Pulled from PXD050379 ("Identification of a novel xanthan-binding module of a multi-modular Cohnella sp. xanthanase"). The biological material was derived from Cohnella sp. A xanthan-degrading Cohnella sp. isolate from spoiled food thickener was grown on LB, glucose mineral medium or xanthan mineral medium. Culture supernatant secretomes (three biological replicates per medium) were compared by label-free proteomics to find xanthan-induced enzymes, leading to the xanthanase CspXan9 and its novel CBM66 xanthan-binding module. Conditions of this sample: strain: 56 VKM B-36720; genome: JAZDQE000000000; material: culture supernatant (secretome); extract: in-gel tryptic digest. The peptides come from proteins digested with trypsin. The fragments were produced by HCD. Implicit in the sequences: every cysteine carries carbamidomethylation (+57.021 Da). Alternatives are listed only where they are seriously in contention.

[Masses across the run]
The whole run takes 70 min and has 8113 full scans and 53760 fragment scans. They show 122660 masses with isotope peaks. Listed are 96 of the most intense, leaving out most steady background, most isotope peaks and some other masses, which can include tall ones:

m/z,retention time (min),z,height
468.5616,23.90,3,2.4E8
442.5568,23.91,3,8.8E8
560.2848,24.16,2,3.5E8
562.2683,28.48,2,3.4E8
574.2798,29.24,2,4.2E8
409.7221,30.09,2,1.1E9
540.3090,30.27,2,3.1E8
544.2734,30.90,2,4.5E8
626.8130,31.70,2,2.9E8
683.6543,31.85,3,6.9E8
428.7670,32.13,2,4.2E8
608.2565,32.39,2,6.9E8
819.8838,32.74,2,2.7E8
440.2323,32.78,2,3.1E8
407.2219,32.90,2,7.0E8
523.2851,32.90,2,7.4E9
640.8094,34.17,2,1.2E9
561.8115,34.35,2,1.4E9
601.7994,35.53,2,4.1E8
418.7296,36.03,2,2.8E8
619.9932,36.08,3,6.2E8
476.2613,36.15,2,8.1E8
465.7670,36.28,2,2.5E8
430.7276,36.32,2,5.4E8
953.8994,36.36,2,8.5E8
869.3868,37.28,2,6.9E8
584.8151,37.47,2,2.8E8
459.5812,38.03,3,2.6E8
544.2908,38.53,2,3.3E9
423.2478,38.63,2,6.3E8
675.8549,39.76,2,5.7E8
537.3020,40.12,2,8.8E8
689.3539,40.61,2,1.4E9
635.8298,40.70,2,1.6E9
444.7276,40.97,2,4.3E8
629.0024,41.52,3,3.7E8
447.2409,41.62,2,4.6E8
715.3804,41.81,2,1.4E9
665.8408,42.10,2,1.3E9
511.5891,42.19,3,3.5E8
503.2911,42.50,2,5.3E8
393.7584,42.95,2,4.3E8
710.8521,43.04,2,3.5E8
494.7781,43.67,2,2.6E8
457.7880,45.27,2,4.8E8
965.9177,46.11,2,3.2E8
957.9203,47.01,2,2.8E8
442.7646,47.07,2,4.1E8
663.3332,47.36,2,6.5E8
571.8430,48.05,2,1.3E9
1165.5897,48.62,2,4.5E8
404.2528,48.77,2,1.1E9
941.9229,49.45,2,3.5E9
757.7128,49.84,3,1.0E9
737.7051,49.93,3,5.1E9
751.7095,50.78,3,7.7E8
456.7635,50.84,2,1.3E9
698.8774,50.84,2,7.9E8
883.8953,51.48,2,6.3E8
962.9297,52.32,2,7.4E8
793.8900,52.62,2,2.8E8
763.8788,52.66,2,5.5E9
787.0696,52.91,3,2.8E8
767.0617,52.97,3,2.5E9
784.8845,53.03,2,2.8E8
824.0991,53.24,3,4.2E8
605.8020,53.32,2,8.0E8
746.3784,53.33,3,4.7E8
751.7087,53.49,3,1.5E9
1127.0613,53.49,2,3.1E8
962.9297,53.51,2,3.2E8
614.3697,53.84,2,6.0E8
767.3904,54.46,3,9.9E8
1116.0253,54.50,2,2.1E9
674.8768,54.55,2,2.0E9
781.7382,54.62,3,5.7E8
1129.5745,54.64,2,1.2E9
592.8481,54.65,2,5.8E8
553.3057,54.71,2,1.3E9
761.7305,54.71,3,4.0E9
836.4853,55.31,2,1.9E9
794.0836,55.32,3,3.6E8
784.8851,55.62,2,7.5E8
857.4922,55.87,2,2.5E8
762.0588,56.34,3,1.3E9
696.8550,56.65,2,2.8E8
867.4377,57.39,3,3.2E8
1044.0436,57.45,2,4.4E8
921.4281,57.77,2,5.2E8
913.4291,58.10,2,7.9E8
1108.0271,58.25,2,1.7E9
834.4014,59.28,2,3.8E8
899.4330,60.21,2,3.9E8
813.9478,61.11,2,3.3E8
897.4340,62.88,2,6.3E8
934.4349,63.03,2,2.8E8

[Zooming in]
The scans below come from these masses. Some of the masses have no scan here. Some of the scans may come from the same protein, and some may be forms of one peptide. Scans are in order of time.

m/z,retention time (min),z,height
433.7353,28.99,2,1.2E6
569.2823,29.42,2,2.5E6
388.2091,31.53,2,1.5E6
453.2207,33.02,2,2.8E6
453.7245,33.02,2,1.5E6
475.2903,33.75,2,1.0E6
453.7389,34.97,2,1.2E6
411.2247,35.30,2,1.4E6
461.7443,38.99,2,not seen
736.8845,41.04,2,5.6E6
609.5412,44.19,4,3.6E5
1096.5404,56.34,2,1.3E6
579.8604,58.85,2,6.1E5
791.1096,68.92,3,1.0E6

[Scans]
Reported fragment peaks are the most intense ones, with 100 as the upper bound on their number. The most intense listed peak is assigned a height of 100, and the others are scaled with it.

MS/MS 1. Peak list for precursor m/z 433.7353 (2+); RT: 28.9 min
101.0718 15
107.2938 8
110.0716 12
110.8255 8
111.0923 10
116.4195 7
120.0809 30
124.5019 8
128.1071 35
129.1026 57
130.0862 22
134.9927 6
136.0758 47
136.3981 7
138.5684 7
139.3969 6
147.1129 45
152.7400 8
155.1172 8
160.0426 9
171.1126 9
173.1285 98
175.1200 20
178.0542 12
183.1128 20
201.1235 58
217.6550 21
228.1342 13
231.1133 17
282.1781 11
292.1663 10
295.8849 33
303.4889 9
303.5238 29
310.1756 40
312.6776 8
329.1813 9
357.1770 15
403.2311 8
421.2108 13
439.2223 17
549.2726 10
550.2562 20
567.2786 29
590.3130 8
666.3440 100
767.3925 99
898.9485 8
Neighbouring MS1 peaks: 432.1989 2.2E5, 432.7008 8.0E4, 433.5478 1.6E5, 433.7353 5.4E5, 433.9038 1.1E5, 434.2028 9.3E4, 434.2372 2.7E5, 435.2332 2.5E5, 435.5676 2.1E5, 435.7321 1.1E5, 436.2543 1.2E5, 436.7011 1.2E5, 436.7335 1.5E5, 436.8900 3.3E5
Labelled peaks: 147.1129 y1 +K; 310.1756 y2 +Y; 439.2223 y3 +E; 567.2786 y4 +Q; 666.3440 y5 +V; 767.3925 y6 +T; 201.1235 b2 +VT; 129.1026 y1-H2O; 130.0862 y1-NH3; 292.1663 y2-H2O; 421.2108 y3-H2O; 549.2726 y4-H2O; 550.2562 y4-NH3; 183.1128 b2-H2O; 282.1781 b3-H2O; 173.1285 a2; 228.1342 internal VQ; 329.1813 internal TVQ; 357.1770 internal VQE; 101.0718 Imm-Q; 136.0758 Imm-Y
Rank 1: VTVQEYK
ID confidence: 99%
From: S41 family peptidase (KB449_11580, A0ABT6TI21, Cohnella hashimotonis)

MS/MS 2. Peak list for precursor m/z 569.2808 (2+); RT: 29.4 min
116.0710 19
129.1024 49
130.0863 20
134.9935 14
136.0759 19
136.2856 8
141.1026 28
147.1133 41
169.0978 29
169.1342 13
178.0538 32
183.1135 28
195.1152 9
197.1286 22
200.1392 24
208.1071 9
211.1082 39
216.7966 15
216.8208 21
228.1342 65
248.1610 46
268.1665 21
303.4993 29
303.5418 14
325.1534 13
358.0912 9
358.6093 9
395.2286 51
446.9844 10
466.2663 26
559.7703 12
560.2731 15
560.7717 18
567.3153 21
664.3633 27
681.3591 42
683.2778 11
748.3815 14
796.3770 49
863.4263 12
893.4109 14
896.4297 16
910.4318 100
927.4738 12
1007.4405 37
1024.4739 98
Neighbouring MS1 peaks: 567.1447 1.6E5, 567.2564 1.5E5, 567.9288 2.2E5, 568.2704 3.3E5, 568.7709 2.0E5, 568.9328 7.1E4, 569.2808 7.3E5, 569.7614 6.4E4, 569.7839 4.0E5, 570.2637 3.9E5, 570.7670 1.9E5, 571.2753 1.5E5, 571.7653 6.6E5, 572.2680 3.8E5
Labelled peaks: 147.1133 y1 +K; 248.1610 y2 +T; 395.2286 y3 +F; 466.2663 y4 +A; 567.3153 y5 +T; 681.3591 y6 +N; 796.3770 y7 +D; 910.4318 y8 +N; 1024.4739 y9 +N; 228.1342 b2 +IN; 129.1024 y1-H2O; 130.0863 y1-NH3; 893.4109 y8-NH3; 1007.4405 y9-NH3; 211.1082 b2-NH3; 325.1534 b3-NH3; 200.1392 a2; 560.2731 prec-H2O++; 560.7717 prec-NH3++
Rank 1: INNDNTAFTK
ID confidence: 99%
From: ABC transporter substrate-binding protein (KB449_06530, A0ABT6TDF9, Cohnella hashimotonis)

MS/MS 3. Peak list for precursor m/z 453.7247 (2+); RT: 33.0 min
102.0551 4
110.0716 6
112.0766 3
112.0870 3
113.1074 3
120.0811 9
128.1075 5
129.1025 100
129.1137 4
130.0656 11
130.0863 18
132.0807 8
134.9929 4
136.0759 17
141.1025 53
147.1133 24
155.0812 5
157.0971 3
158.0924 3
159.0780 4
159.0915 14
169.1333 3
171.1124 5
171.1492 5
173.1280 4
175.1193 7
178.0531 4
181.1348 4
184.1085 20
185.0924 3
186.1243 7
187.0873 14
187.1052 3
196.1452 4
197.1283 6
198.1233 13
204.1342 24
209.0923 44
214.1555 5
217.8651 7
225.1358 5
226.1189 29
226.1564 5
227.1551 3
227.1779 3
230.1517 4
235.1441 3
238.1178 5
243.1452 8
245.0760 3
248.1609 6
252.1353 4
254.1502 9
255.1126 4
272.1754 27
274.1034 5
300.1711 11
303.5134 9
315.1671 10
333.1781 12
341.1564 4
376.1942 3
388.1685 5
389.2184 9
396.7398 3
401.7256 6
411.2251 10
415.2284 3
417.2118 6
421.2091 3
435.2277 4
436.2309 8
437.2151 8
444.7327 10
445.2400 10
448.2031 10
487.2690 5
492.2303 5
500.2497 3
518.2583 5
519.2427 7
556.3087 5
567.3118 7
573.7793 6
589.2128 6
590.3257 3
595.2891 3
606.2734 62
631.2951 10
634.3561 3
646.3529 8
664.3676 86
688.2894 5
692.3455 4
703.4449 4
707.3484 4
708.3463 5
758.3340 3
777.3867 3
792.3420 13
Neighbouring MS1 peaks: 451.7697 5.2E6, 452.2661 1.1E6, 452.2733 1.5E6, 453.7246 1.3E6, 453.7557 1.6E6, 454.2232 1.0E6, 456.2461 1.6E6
Labelled peaks: 147.1133 y1 +K; 204.1342 y2 +G; 333.1781 y3 +E; 448.2031 y4 +D; 519.2427 y5 +A; 606.2734 y6 +S; 792.3420 y7 +W; 300.1711 b2 +LW; 129.1025 y1-H2O; 130.0863 y1-NH3; 186.1243 y2-H2O; 187.1052 y2-NH3; 315.1671 y3-H2O; 388.1685 y7-NH3++; 272.1754 a2; 274.1034 internal SAD; 102.0551 Imm-E; 159.0915 Imm-W
Rank 1: LWSADEGK isolated at M+1
ID confidence: 99%
From: ABC transporter substrate-binding protein (KB449_06530, A0ABT6TDF9, Cohnella hashimotonis)

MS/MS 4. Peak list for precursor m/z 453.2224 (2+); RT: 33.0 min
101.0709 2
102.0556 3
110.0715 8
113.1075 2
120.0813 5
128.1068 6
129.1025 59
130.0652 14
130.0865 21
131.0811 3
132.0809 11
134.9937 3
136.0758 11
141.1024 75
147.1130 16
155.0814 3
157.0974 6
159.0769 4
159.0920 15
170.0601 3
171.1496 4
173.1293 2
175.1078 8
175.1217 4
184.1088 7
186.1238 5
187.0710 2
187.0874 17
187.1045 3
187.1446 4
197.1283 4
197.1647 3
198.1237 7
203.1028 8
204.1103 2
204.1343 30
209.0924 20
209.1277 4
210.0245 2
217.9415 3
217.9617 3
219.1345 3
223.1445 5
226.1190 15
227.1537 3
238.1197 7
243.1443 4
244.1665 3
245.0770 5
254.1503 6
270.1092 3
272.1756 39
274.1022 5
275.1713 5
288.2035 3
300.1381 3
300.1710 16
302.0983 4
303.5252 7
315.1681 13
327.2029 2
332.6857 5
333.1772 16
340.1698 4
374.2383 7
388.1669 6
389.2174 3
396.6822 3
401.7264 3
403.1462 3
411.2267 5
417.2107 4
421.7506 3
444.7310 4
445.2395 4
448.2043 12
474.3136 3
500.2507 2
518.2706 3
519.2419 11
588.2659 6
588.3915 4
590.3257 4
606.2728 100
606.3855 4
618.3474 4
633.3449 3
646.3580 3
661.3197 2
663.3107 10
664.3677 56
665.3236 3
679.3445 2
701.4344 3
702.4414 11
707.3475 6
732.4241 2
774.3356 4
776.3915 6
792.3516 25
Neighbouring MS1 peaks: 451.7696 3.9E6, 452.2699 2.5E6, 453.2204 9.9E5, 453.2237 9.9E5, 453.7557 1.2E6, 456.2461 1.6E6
Labelled peaks: 147.1130 y1 +K; 204.1343 y2 +G; 333.1772 y3 +E; 448.2043 y4 +D; 519.2419 y5 +A; 606.2728 y6 +S; 792.3516 y7 +W; 396.6822 y7++; 300.1710 b2 +LW; 129.1025 y1-H2O; 130.0865 y1-NH3; 186.1238 y2-H2O; 315.1681 y3-H2O; 588.2659 y6-H2O; 774.3356 y7-H2O; 388.1669 y7-NH3++; 272.1756 a2; 274.1022 internal SAD; 302.0983 internal DEG; 403.1462 internal SADE; 102.0556 Imm-E; 159.0920 Imm-W
Rank 1: LWSADEGK
ID confidence: 99%
From: ABC transporter substrate-binding protein (KB449_06530, A0ABT6TDF9, Cohnella hashimotonis)

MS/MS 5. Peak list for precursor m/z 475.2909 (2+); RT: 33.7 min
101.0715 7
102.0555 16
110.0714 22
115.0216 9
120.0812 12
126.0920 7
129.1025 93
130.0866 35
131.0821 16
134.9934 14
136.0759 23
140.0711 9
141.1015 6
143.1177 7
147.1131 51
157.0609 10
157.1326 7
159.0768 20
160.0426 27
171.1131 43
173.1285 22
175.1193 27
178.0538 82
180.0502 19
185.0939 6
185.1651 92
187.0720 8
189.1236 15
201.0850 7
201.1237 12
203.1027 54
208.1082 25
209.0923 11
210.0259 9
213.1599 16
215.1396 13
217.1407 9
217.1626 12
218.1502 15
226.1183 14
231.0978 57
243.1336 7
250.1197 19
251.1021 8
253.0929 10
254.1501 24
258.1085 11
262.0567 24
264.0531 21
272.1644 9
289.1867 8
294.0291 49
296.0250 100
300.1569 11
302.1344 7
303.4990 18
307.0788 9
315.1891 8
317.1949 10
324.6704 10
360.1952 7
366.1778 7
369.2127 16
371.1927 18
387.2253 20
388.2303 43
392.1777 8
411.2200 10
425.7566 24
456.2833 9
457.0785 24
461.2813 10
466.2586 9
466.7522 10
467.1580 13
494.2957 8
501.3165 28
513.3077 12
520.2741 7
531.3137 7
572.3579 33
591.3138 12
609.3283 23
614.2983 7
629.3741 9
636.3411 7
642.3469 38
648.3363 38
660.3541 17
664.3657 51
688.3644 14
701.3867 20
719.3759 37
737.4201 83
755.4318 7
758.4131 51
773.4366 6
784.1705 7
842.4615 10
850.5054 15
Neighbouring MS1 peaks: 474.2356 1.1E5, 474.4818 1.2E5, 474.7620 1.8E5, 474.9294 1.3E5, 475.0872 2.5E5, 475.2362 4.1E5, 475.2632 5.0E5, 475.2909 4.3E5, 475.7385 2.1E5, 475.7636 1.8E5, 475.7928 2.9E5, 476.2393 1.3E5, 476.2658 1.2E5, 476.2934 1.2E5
Labelled peaks: 147.1131 y1 +K; 218.1502 y2 +A; 494.2957 y4 +YL; 609.3283 y5 +D; 737.4201 y6 +K; 369.2127 y6++; 850.5054 y7 +I; 425.7566 y7++; 213.1599 b2 +VI; 456.2833 b4 +KD; 129.1025 y1-H2O; 130.0866 y1-NH3; 201.1237 y2-NH3; 591.3138 y5-H2O; 185.1651 a2; 520.2741 internal IKDY; 136.0759 Imm-Y
Rank 1: VIKDYLAK
ID confidence: 90%
From: ABC transporter substrate-binding protein (KB449_06530, A0ABT6TDF9, Cohnella hashimotonis)

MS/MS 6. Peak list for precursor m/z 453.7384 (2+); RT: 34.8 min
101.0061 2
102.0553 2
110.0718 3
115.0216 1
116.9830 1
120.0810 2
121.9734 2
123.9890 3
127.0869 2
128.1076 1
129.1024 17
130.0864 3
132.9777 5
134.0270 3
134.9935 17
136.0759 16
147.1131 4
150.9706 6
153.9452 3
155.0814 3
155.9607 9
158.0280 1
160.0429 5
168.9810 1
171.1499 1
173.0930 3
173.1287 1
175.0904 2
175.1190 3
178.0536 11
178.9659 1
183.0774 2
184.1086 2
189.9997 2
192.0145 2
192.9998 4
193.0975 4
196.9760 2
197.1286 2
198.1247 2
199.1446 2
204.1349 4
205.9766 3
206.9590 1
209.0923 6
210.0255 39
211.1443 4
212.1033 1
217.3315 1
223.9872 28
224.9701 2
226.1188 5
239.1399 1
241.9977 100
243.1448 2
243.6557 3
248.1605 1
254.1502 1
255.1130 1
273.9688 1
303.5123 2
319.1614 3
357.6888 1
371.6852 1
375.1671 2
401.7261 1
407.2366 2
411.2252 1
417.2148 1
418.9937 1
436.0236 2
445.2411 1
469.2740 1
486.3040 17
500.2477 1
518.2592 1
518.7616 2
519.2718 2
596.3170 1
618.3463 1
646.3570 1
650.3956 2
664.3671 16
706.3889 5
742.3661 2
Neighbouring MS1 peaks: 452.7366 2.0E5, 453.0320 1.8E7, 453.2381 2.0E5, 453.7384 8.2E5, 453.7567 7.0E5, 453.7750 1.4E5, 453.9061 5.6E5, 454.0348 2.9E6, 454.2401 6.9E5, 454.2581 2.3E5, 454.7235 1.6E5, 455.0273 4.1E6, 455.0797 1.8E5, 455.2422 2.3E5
Labelled peaks: 175.1190 y1 +R; 486.3040 y4 +PTI; 243.6557 y4++; 706.3889 y6 +GY; 469.2740 y4-NH3; 183.0774 b2-H2O; 102.0553 a1; 173.0930 a2; 136.0759 Imm-Y
Rank 1: EAGYPTIR
ID confidence: 85%
From: ABC transporter substrate-binding protein (KB449_06530, A0ABT6TDF9, Cohnella hashimotonis)

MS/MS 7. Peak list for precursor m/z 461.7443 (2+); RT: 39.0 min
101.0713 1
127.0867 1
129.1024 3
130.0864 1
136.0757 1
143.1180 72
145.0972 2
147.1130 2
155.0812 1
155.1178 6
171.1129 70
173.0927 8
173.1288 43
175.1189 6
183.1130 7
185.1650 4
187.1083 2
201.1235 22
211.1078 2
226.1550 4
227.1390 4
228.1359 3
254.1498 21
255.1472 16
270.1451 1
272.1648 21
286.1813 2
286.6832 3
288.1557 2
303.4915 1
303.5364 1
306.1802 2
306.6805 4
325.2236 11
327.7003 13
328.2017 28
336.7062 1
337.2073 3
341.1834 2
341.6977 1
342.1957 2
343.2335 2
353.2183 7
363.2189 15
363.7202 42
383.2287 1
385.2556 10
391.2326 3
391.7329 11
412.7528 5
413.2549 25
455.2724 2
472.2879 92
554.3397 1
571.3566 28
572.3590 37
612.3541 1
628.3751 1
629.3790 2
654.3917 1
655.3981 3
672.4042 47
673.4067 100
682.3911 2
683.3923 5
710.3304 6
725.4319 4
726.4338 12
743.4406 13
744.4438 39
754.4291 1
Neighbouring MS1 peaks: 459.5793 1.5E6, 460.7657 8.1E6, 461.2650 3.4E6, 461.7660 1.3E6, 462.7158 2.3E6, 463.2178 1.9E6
Labelled peaks: no assignments
Rank 1: no reliable match

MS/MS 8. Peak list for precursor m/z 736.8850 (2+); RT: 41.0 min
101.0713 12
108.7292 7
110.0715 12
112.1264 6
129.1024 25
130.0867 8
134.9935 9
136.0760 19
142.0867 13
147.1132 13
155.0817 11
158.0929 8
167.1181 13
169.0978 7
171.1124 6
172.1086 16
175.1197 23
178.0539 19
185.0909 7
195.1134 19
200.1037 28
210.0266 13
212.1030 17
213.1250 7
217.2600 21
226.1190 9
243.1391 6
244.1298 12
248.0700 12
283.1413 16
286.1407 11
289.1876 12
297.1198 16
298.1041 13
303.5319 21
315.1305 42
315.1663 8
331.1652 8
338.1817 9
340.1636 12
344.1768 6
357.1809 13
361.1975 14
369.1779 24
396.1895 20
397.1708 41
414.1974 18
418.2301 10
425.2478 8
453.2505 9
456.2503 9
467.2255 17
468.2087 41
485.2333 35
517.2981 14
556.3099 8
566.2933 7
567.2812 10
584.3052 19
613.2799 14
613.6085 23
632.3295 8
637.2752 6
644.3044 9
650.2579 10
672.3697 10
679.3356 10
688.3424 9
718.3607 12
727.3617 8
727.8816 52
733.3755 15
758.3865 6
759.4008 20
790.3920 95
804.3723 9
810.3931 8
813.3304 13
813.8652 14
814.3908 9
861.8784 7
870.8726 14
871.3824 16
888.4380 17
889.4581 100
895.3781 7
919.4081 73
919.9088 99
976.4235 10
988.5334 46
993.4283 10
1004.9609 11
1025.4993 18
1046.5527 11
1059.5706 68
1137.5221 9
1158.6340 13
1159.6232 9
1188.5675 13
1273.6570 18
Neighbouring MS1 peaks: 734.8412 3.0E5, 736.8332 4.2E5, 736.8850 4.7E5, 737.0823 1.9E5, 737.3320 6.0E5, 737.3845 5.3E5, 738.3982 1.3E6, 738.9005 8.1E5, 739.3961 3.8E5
Labelled peaks: 147.1132 y1 +K; 289.1876 y3 +AA; 418.2301 y4 +E; 517.2981 y5 +V; 632.3295 y6 +D; 733.3755 y7 +T; 790.3920 y8 +G; 889.4581 y9 +V; 988.5334 y10 +V; 1059.5706 y11 +A; 1158.6340 y12 +V; 1273.6570 y13 +D; 200.1037 b2 +QA; 315.1305 b3 +D; 414.1974 b4 +V; 485.2333 b5 +A; 584.3052 b6 +V; 129.1024 y1-H2O; 130.0867 y1-NH3; 297.1198 b3-H2O; 298.1041 b3-NH3; 396.1895 b4-H2O; 397.1708 b4-NH3; 467.2255 b5-H2O; 468.2087 b5-NH3; 566.2933 b6-H2O; 567.2812 b6-NH3; 101.0713 a1; 172.1086 a2; 556.3099 a6; 727.8816 prec-H2O++; 171.1124 internal VA; 286.1407 internal ADV
Rank 1: QADVAVVGTDVEAAK
ID confidence: 99%
From: Small ribosomal subunit protein bS20 (rpsT, A0ABT6TIM5, Cohnella hashimotonis)

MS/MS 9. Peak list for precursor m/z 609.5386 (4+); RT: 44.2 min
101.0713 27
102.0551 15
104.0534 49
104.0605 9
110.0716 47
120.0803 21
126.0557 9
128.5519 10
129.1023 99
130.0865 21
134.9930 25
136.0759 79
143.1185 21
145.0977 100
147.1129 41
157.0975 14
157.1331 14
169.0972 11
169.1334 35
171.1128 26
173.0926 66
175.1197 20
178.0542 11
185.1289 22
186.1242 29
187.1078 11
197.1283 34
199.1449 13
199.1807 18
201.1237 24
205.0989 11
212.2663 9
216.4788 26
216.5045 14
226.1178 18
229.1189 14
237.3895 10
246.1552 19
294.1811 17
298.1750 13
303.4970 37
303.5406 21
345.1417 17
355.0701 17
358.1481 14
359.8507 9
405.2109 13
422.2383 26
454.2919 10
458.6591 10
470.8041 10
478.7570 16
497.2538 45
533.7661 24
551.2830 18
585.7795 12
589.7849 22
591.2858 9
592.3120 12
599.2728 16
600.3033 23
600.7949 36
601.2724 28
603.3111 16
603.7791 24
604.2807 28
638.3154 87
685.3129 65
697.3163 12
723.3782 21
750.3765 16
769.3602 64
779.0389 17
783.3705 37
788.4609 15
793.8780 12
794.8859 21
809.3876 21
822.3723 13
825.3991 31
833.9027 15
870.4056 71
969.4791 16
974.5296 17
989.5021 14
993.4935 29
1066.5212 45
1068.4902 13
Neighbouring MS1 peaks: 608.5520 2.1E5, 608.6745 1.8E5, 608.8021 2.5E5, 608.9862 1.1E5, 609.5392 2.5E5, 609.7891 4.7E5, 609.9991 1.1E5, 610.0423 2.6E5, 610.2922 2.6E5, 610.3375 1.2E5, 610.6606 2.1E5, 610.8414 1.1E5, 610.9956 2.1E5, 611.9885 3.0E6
Labelled peaks: 147.1129 y1 +K; 294.1811 y2 +F; 422.2383 y3 +Q; 769.3602 y6 +M[Oxidation]GE[Methyl]; 870.4056 y7 +T; 969.4791 y8 +V; 1066.5212 y9 +P; 533.7661 y9++; 793.8780 y13++; 173.0926 b2 +TA; 603.7791 b11++; 685.3129 b12++ +Y; 783.3705 b14++ +PV; 833.9027 b15++ +T; 129.1023 y1-H2O; 130.0865 y1-NH3; 405.2109 y3-NH3; 825.3991 b15-NH3++; 145.0977 a2; 298.1750 internal PVT; 345.1417 internal DQT; 497.2538 internal HYPV; 101.0713 Imm-Q; 104.0534 Imm-M; 110.0716 Imm-H; 120.0803 Imm-F; 136.0759 Imm-Y; 604.2807 b11++ isotope
Rank 1: TAGKFDQTYGHYPVTM[Oxidation]GE[Methyl]QFK
ID confidence: 80%
From: ABC transporter substrate-binding protein (KB449_06530, A0ABT6TDF9, Cohnella hashimotonis), if the peptide is right

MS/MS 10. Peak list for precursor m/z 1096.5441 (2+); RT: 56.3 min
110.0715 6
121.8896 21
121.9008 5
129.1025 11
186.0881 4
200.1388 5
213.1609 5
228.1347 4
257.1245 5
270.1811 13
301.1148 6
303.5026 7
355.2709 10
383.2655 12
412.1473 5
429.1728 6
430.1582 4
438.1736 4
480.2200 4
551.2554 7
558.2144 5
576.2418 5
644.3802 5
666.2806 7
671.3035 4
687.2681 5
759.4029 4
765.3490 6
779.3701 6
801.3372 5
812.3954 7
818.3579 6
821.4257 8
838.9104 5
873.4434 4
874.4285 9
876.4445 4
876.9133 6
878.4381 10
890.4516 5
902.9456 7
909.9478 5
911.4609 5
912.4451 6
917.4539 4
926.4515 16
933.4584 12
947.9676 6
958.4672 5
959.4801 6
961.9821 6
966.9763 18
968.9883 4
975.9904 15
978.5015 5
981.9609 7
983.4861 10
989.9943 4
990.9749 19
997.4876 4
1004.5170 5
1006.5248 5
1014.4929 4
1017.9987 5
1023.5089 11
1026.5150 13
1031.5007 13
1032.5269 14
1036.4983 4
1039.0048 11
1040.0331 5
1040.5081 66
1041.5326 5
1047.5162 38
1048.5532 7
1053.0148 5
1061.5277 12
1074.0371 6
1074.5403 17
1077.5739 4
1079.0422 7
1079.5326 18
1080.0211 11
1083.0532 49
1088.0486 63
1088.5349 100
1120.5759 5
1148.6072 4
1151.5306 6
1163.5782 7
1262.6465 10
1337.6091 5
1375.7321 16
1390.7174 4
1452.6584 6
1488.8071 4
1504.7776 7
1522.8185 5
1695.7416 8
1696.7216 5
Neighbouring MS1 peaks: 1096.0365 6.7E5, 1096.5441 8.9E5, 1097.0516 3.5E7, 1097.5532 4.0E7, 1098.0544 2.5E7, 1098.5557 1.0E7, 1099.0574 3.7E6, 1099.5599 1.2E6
Labelled peaks: 644.3802 y6; 759.4029 y7 +D; 873.4434 y8 +N; 1036.4983 y9 +Y; 1151.5306 y10 +D; 1337.6091 y11 +W; 1452.6584 y12 +D; 1695.7416 y14 +DQ; 213.1609 b2 +VL; 270.1811 b3 +G; 383.2655 b4 +L; 129.1025 y1-H2O; 1023.5089 b9-NH3; 355.2709 a4
Rank 1: VLGLIDQDWDYNDGQQALK isolated at M+1
ID confidence: 90%
From: ABC transporter substrate-binding protein (KB449_06530, A0ABT6TDF9, Cohnella hashimotonis)

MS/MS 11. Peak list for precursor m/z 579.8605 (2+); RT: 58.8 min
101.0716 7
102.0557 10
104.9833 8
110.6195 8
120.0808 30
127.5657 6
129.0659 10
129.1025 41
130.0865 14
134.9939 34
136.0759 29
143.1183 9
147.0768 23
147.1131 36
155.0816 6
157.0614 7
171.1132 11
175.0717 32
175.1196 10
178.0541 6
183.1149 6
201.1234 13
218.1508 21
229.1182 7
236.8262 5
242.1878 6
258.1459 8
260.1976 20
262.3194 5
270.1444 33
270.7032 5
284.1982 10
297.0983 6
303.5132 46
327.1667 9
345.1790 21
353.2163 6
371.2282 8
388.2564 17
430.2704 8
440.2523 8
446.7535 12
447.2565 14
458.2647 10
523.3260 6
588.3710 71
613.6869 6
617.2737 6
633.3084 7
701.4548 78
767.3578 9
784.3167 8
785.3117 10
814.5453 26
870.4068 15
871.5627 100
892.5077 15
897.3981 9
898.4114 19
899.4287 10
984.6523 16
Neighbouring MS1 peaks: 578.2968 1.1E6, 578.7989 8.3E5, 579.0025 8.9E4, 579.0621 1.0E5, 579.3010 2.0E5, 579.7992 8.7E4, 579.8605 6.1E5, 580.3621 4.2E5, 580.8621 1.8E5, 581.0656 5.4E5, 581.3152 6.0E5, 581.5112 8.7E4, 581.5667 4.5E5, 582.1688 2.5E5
Labelled peaks: 147.1131 y1 +K; 218.1508 y2 +A; 388.2564 y4 +GL; 588.3710 y6 +SL; 701.4548 y7 +L; 814.5453 y8 +L; 871.5627 y9 +G; 984.6523 y10 +L; 175.0717 b2 +SS; 345.1790 b4 +LG; 458.2647 b5 +L; 129.1025 y1-H2O; 130.0865 y1-NH3; 201.1234 y2-NH3; 371.2282 y4-NH3; 157.0614 b2-H2O; 270.1444 b3-H2O; 327.1667 b4-H2O; 440.2523 b5-H2O; 147.0768 a2; 430.2704 a5; 143.1183 internal LG-CO; 171.1132 internal LG; 258.1459 internal SLG; 284.1982 internal LGL
Rank 1: SSLGLLSLGLAK
ID confidence: 99%
From: HPr family phosphocarrier protein (KB449_28410, A0ABT6TRM1, Cohnella hashimotonis)

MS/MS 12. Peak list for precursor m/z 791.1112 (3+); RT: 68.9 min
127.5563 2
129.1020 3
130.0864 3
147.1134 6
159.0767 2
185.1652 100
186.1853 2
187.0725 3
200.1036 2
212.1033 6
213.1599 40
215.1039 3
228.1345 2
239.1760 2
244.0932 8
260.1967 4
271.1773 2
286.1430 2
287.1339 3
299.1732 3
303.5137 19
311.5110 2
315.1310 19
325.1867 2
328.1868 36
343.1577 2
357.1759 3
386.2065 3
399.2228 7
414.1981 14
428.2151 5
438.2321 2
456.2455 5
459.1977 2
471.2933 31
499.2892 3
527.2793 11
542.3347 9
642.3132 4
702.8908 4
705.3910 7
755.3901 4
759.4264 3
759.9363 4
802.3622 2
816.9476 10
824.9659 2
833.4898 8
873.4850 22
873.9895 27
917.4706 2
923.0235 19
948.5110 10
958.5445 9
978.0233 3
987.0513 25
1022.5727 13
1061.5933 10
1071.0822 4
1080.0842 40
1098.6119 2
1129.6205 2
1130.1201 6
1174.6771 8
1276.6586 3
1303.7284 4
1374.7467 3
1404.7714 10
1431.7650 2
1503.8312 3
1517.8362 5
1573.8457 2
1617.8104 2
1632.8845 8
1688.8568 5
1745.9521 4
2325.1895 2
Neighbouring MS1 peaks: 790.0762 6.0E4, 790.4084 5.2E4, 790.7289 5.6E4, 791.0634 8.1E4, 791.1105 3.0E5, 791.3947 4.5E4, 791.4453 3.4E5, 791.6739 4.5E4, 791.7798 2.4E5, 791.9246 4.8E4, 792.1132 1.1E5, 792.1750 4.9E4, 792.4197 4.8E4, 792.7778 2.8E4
Labelled peaks: 147.1134 y1 +K; 260.1967 y2 +I; 471.2933 y4 +PN; 542.3347 y5 +A; 705.3910 y6 +Y; 833.4898 y7 +K; 948.5110 y8 +D; 1061.5933 y9 +I; 1174.6771 y10 +L; 1303.7284 y11 +E; 1404.7714 y12 +T; 702.8908 y12++; 1517.8362 y13 +L; 759.4264 y13++; 1632.8845 y14 +D; 816.9476 y14++; 1745.9521 y15 +L; 873.4850 y15++; 923.0235 y16++ +V; 958.5445 y17++ +A; 987.0513 y18++ +G; 1022.5727 y19++ +A; 1080.0842 y20++ +D; 1129.6205 y21++ +V; 213.1599 b2 +LV; 328.1868 b3 +D; 399.2228 b4 +A; 456.2455 b5 +G; 527.2793 b6 +A; 129.1020 y1-H2O; 130.0864 y1-NH3; 1071.0822 y20-H2O++; 438.2321 b5-H2O; 824.9659 b16-H2O++; 185.1652 a2; 499.2892 a6; 159.0767 internal DA-CO; 187.0725 internal DA; 200.1036 internal AGA; 212.1033 internal PN; 215.1039 internal VD; 228.1345 internal NI; 244.0932 internal DAG; 299.1732 internal AGAV; 315.1310 internal DAGA; 325.1867 internal PNI; 873.9895 y15++ isotope
Rank 1: LVDAGAVLDLTELIDKYAPNIK
ID confidence: 99%
From: ABC transporter substrate-binding protein (KB449_06530, A0ABT6TDF9, Cohnella hashimotonis)

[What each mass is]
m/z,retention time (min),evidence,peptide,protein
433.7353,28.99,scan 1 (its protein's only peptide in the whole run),VTVQEYK,S41 family peptidase (A0ABT6TI21) (rests on one peptide)
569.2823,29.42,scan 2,INNDNTAFTK,ABC transporter substrate-binding protein (A0ABT6TDF9)
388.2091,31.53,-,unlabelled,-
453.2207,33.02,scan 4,LWSADEGK,ABC transporter substrate-binding protein (A0ABT6TDF9)
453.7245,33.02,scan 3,LWSADEGK isolated at M+1,ABC transporter substrate-binding protein (A0ABT6TDF9)
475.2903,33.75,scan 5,VIKDYLAK,ABC transporter substrate-binding protein (A0ABT6TDF9)
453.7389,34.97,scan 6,EAGYPTIR,ABC transporter substrate-binding protein (A0ABT6TDF9)
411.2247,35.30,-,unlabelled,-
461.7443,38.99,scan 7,unlabelled,-
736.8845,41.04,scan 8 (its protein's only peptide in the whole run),QADVAVVGTDVEAAK,rpsT (rests on one peptide)
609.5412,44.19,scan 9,TAGKFDQTYGHYPVTM[Oxidation]GE[Methyl]QFK (uncertain),"ABC transporter substrate-binding protein (A0ABT6TDF9), if the peptide is right"
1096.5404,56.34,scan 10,VLGLIDQDWDYNDGQQALK isolated at M+1,ABC transporter substrate-binding protein (A0ABT6TDF9)
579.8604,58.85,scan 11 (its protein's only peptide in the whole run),SSLGLLSLGLAK,HPr family phosphocarrier protein (A0ABT6TRM1) (rests on one peptide)
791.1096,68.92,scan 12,LVDAGAVLDLTELIDKYAPNIK,ABC transporter substrate-binding protein (A0ABT6TDF9)

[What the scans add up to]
- Scans 2, 3, 4, 5, 6, 10 and 12: 6 peptides of ABC transporter substrate-binding protein (KB449_06530, A0ABT6TDF9, Cohnella hashimotonis). These scans cover residues 125-146, 194-201, 209-216, 313-331, 421-430 and 572-579 of its 579 residues. Scan 9 may belong here too.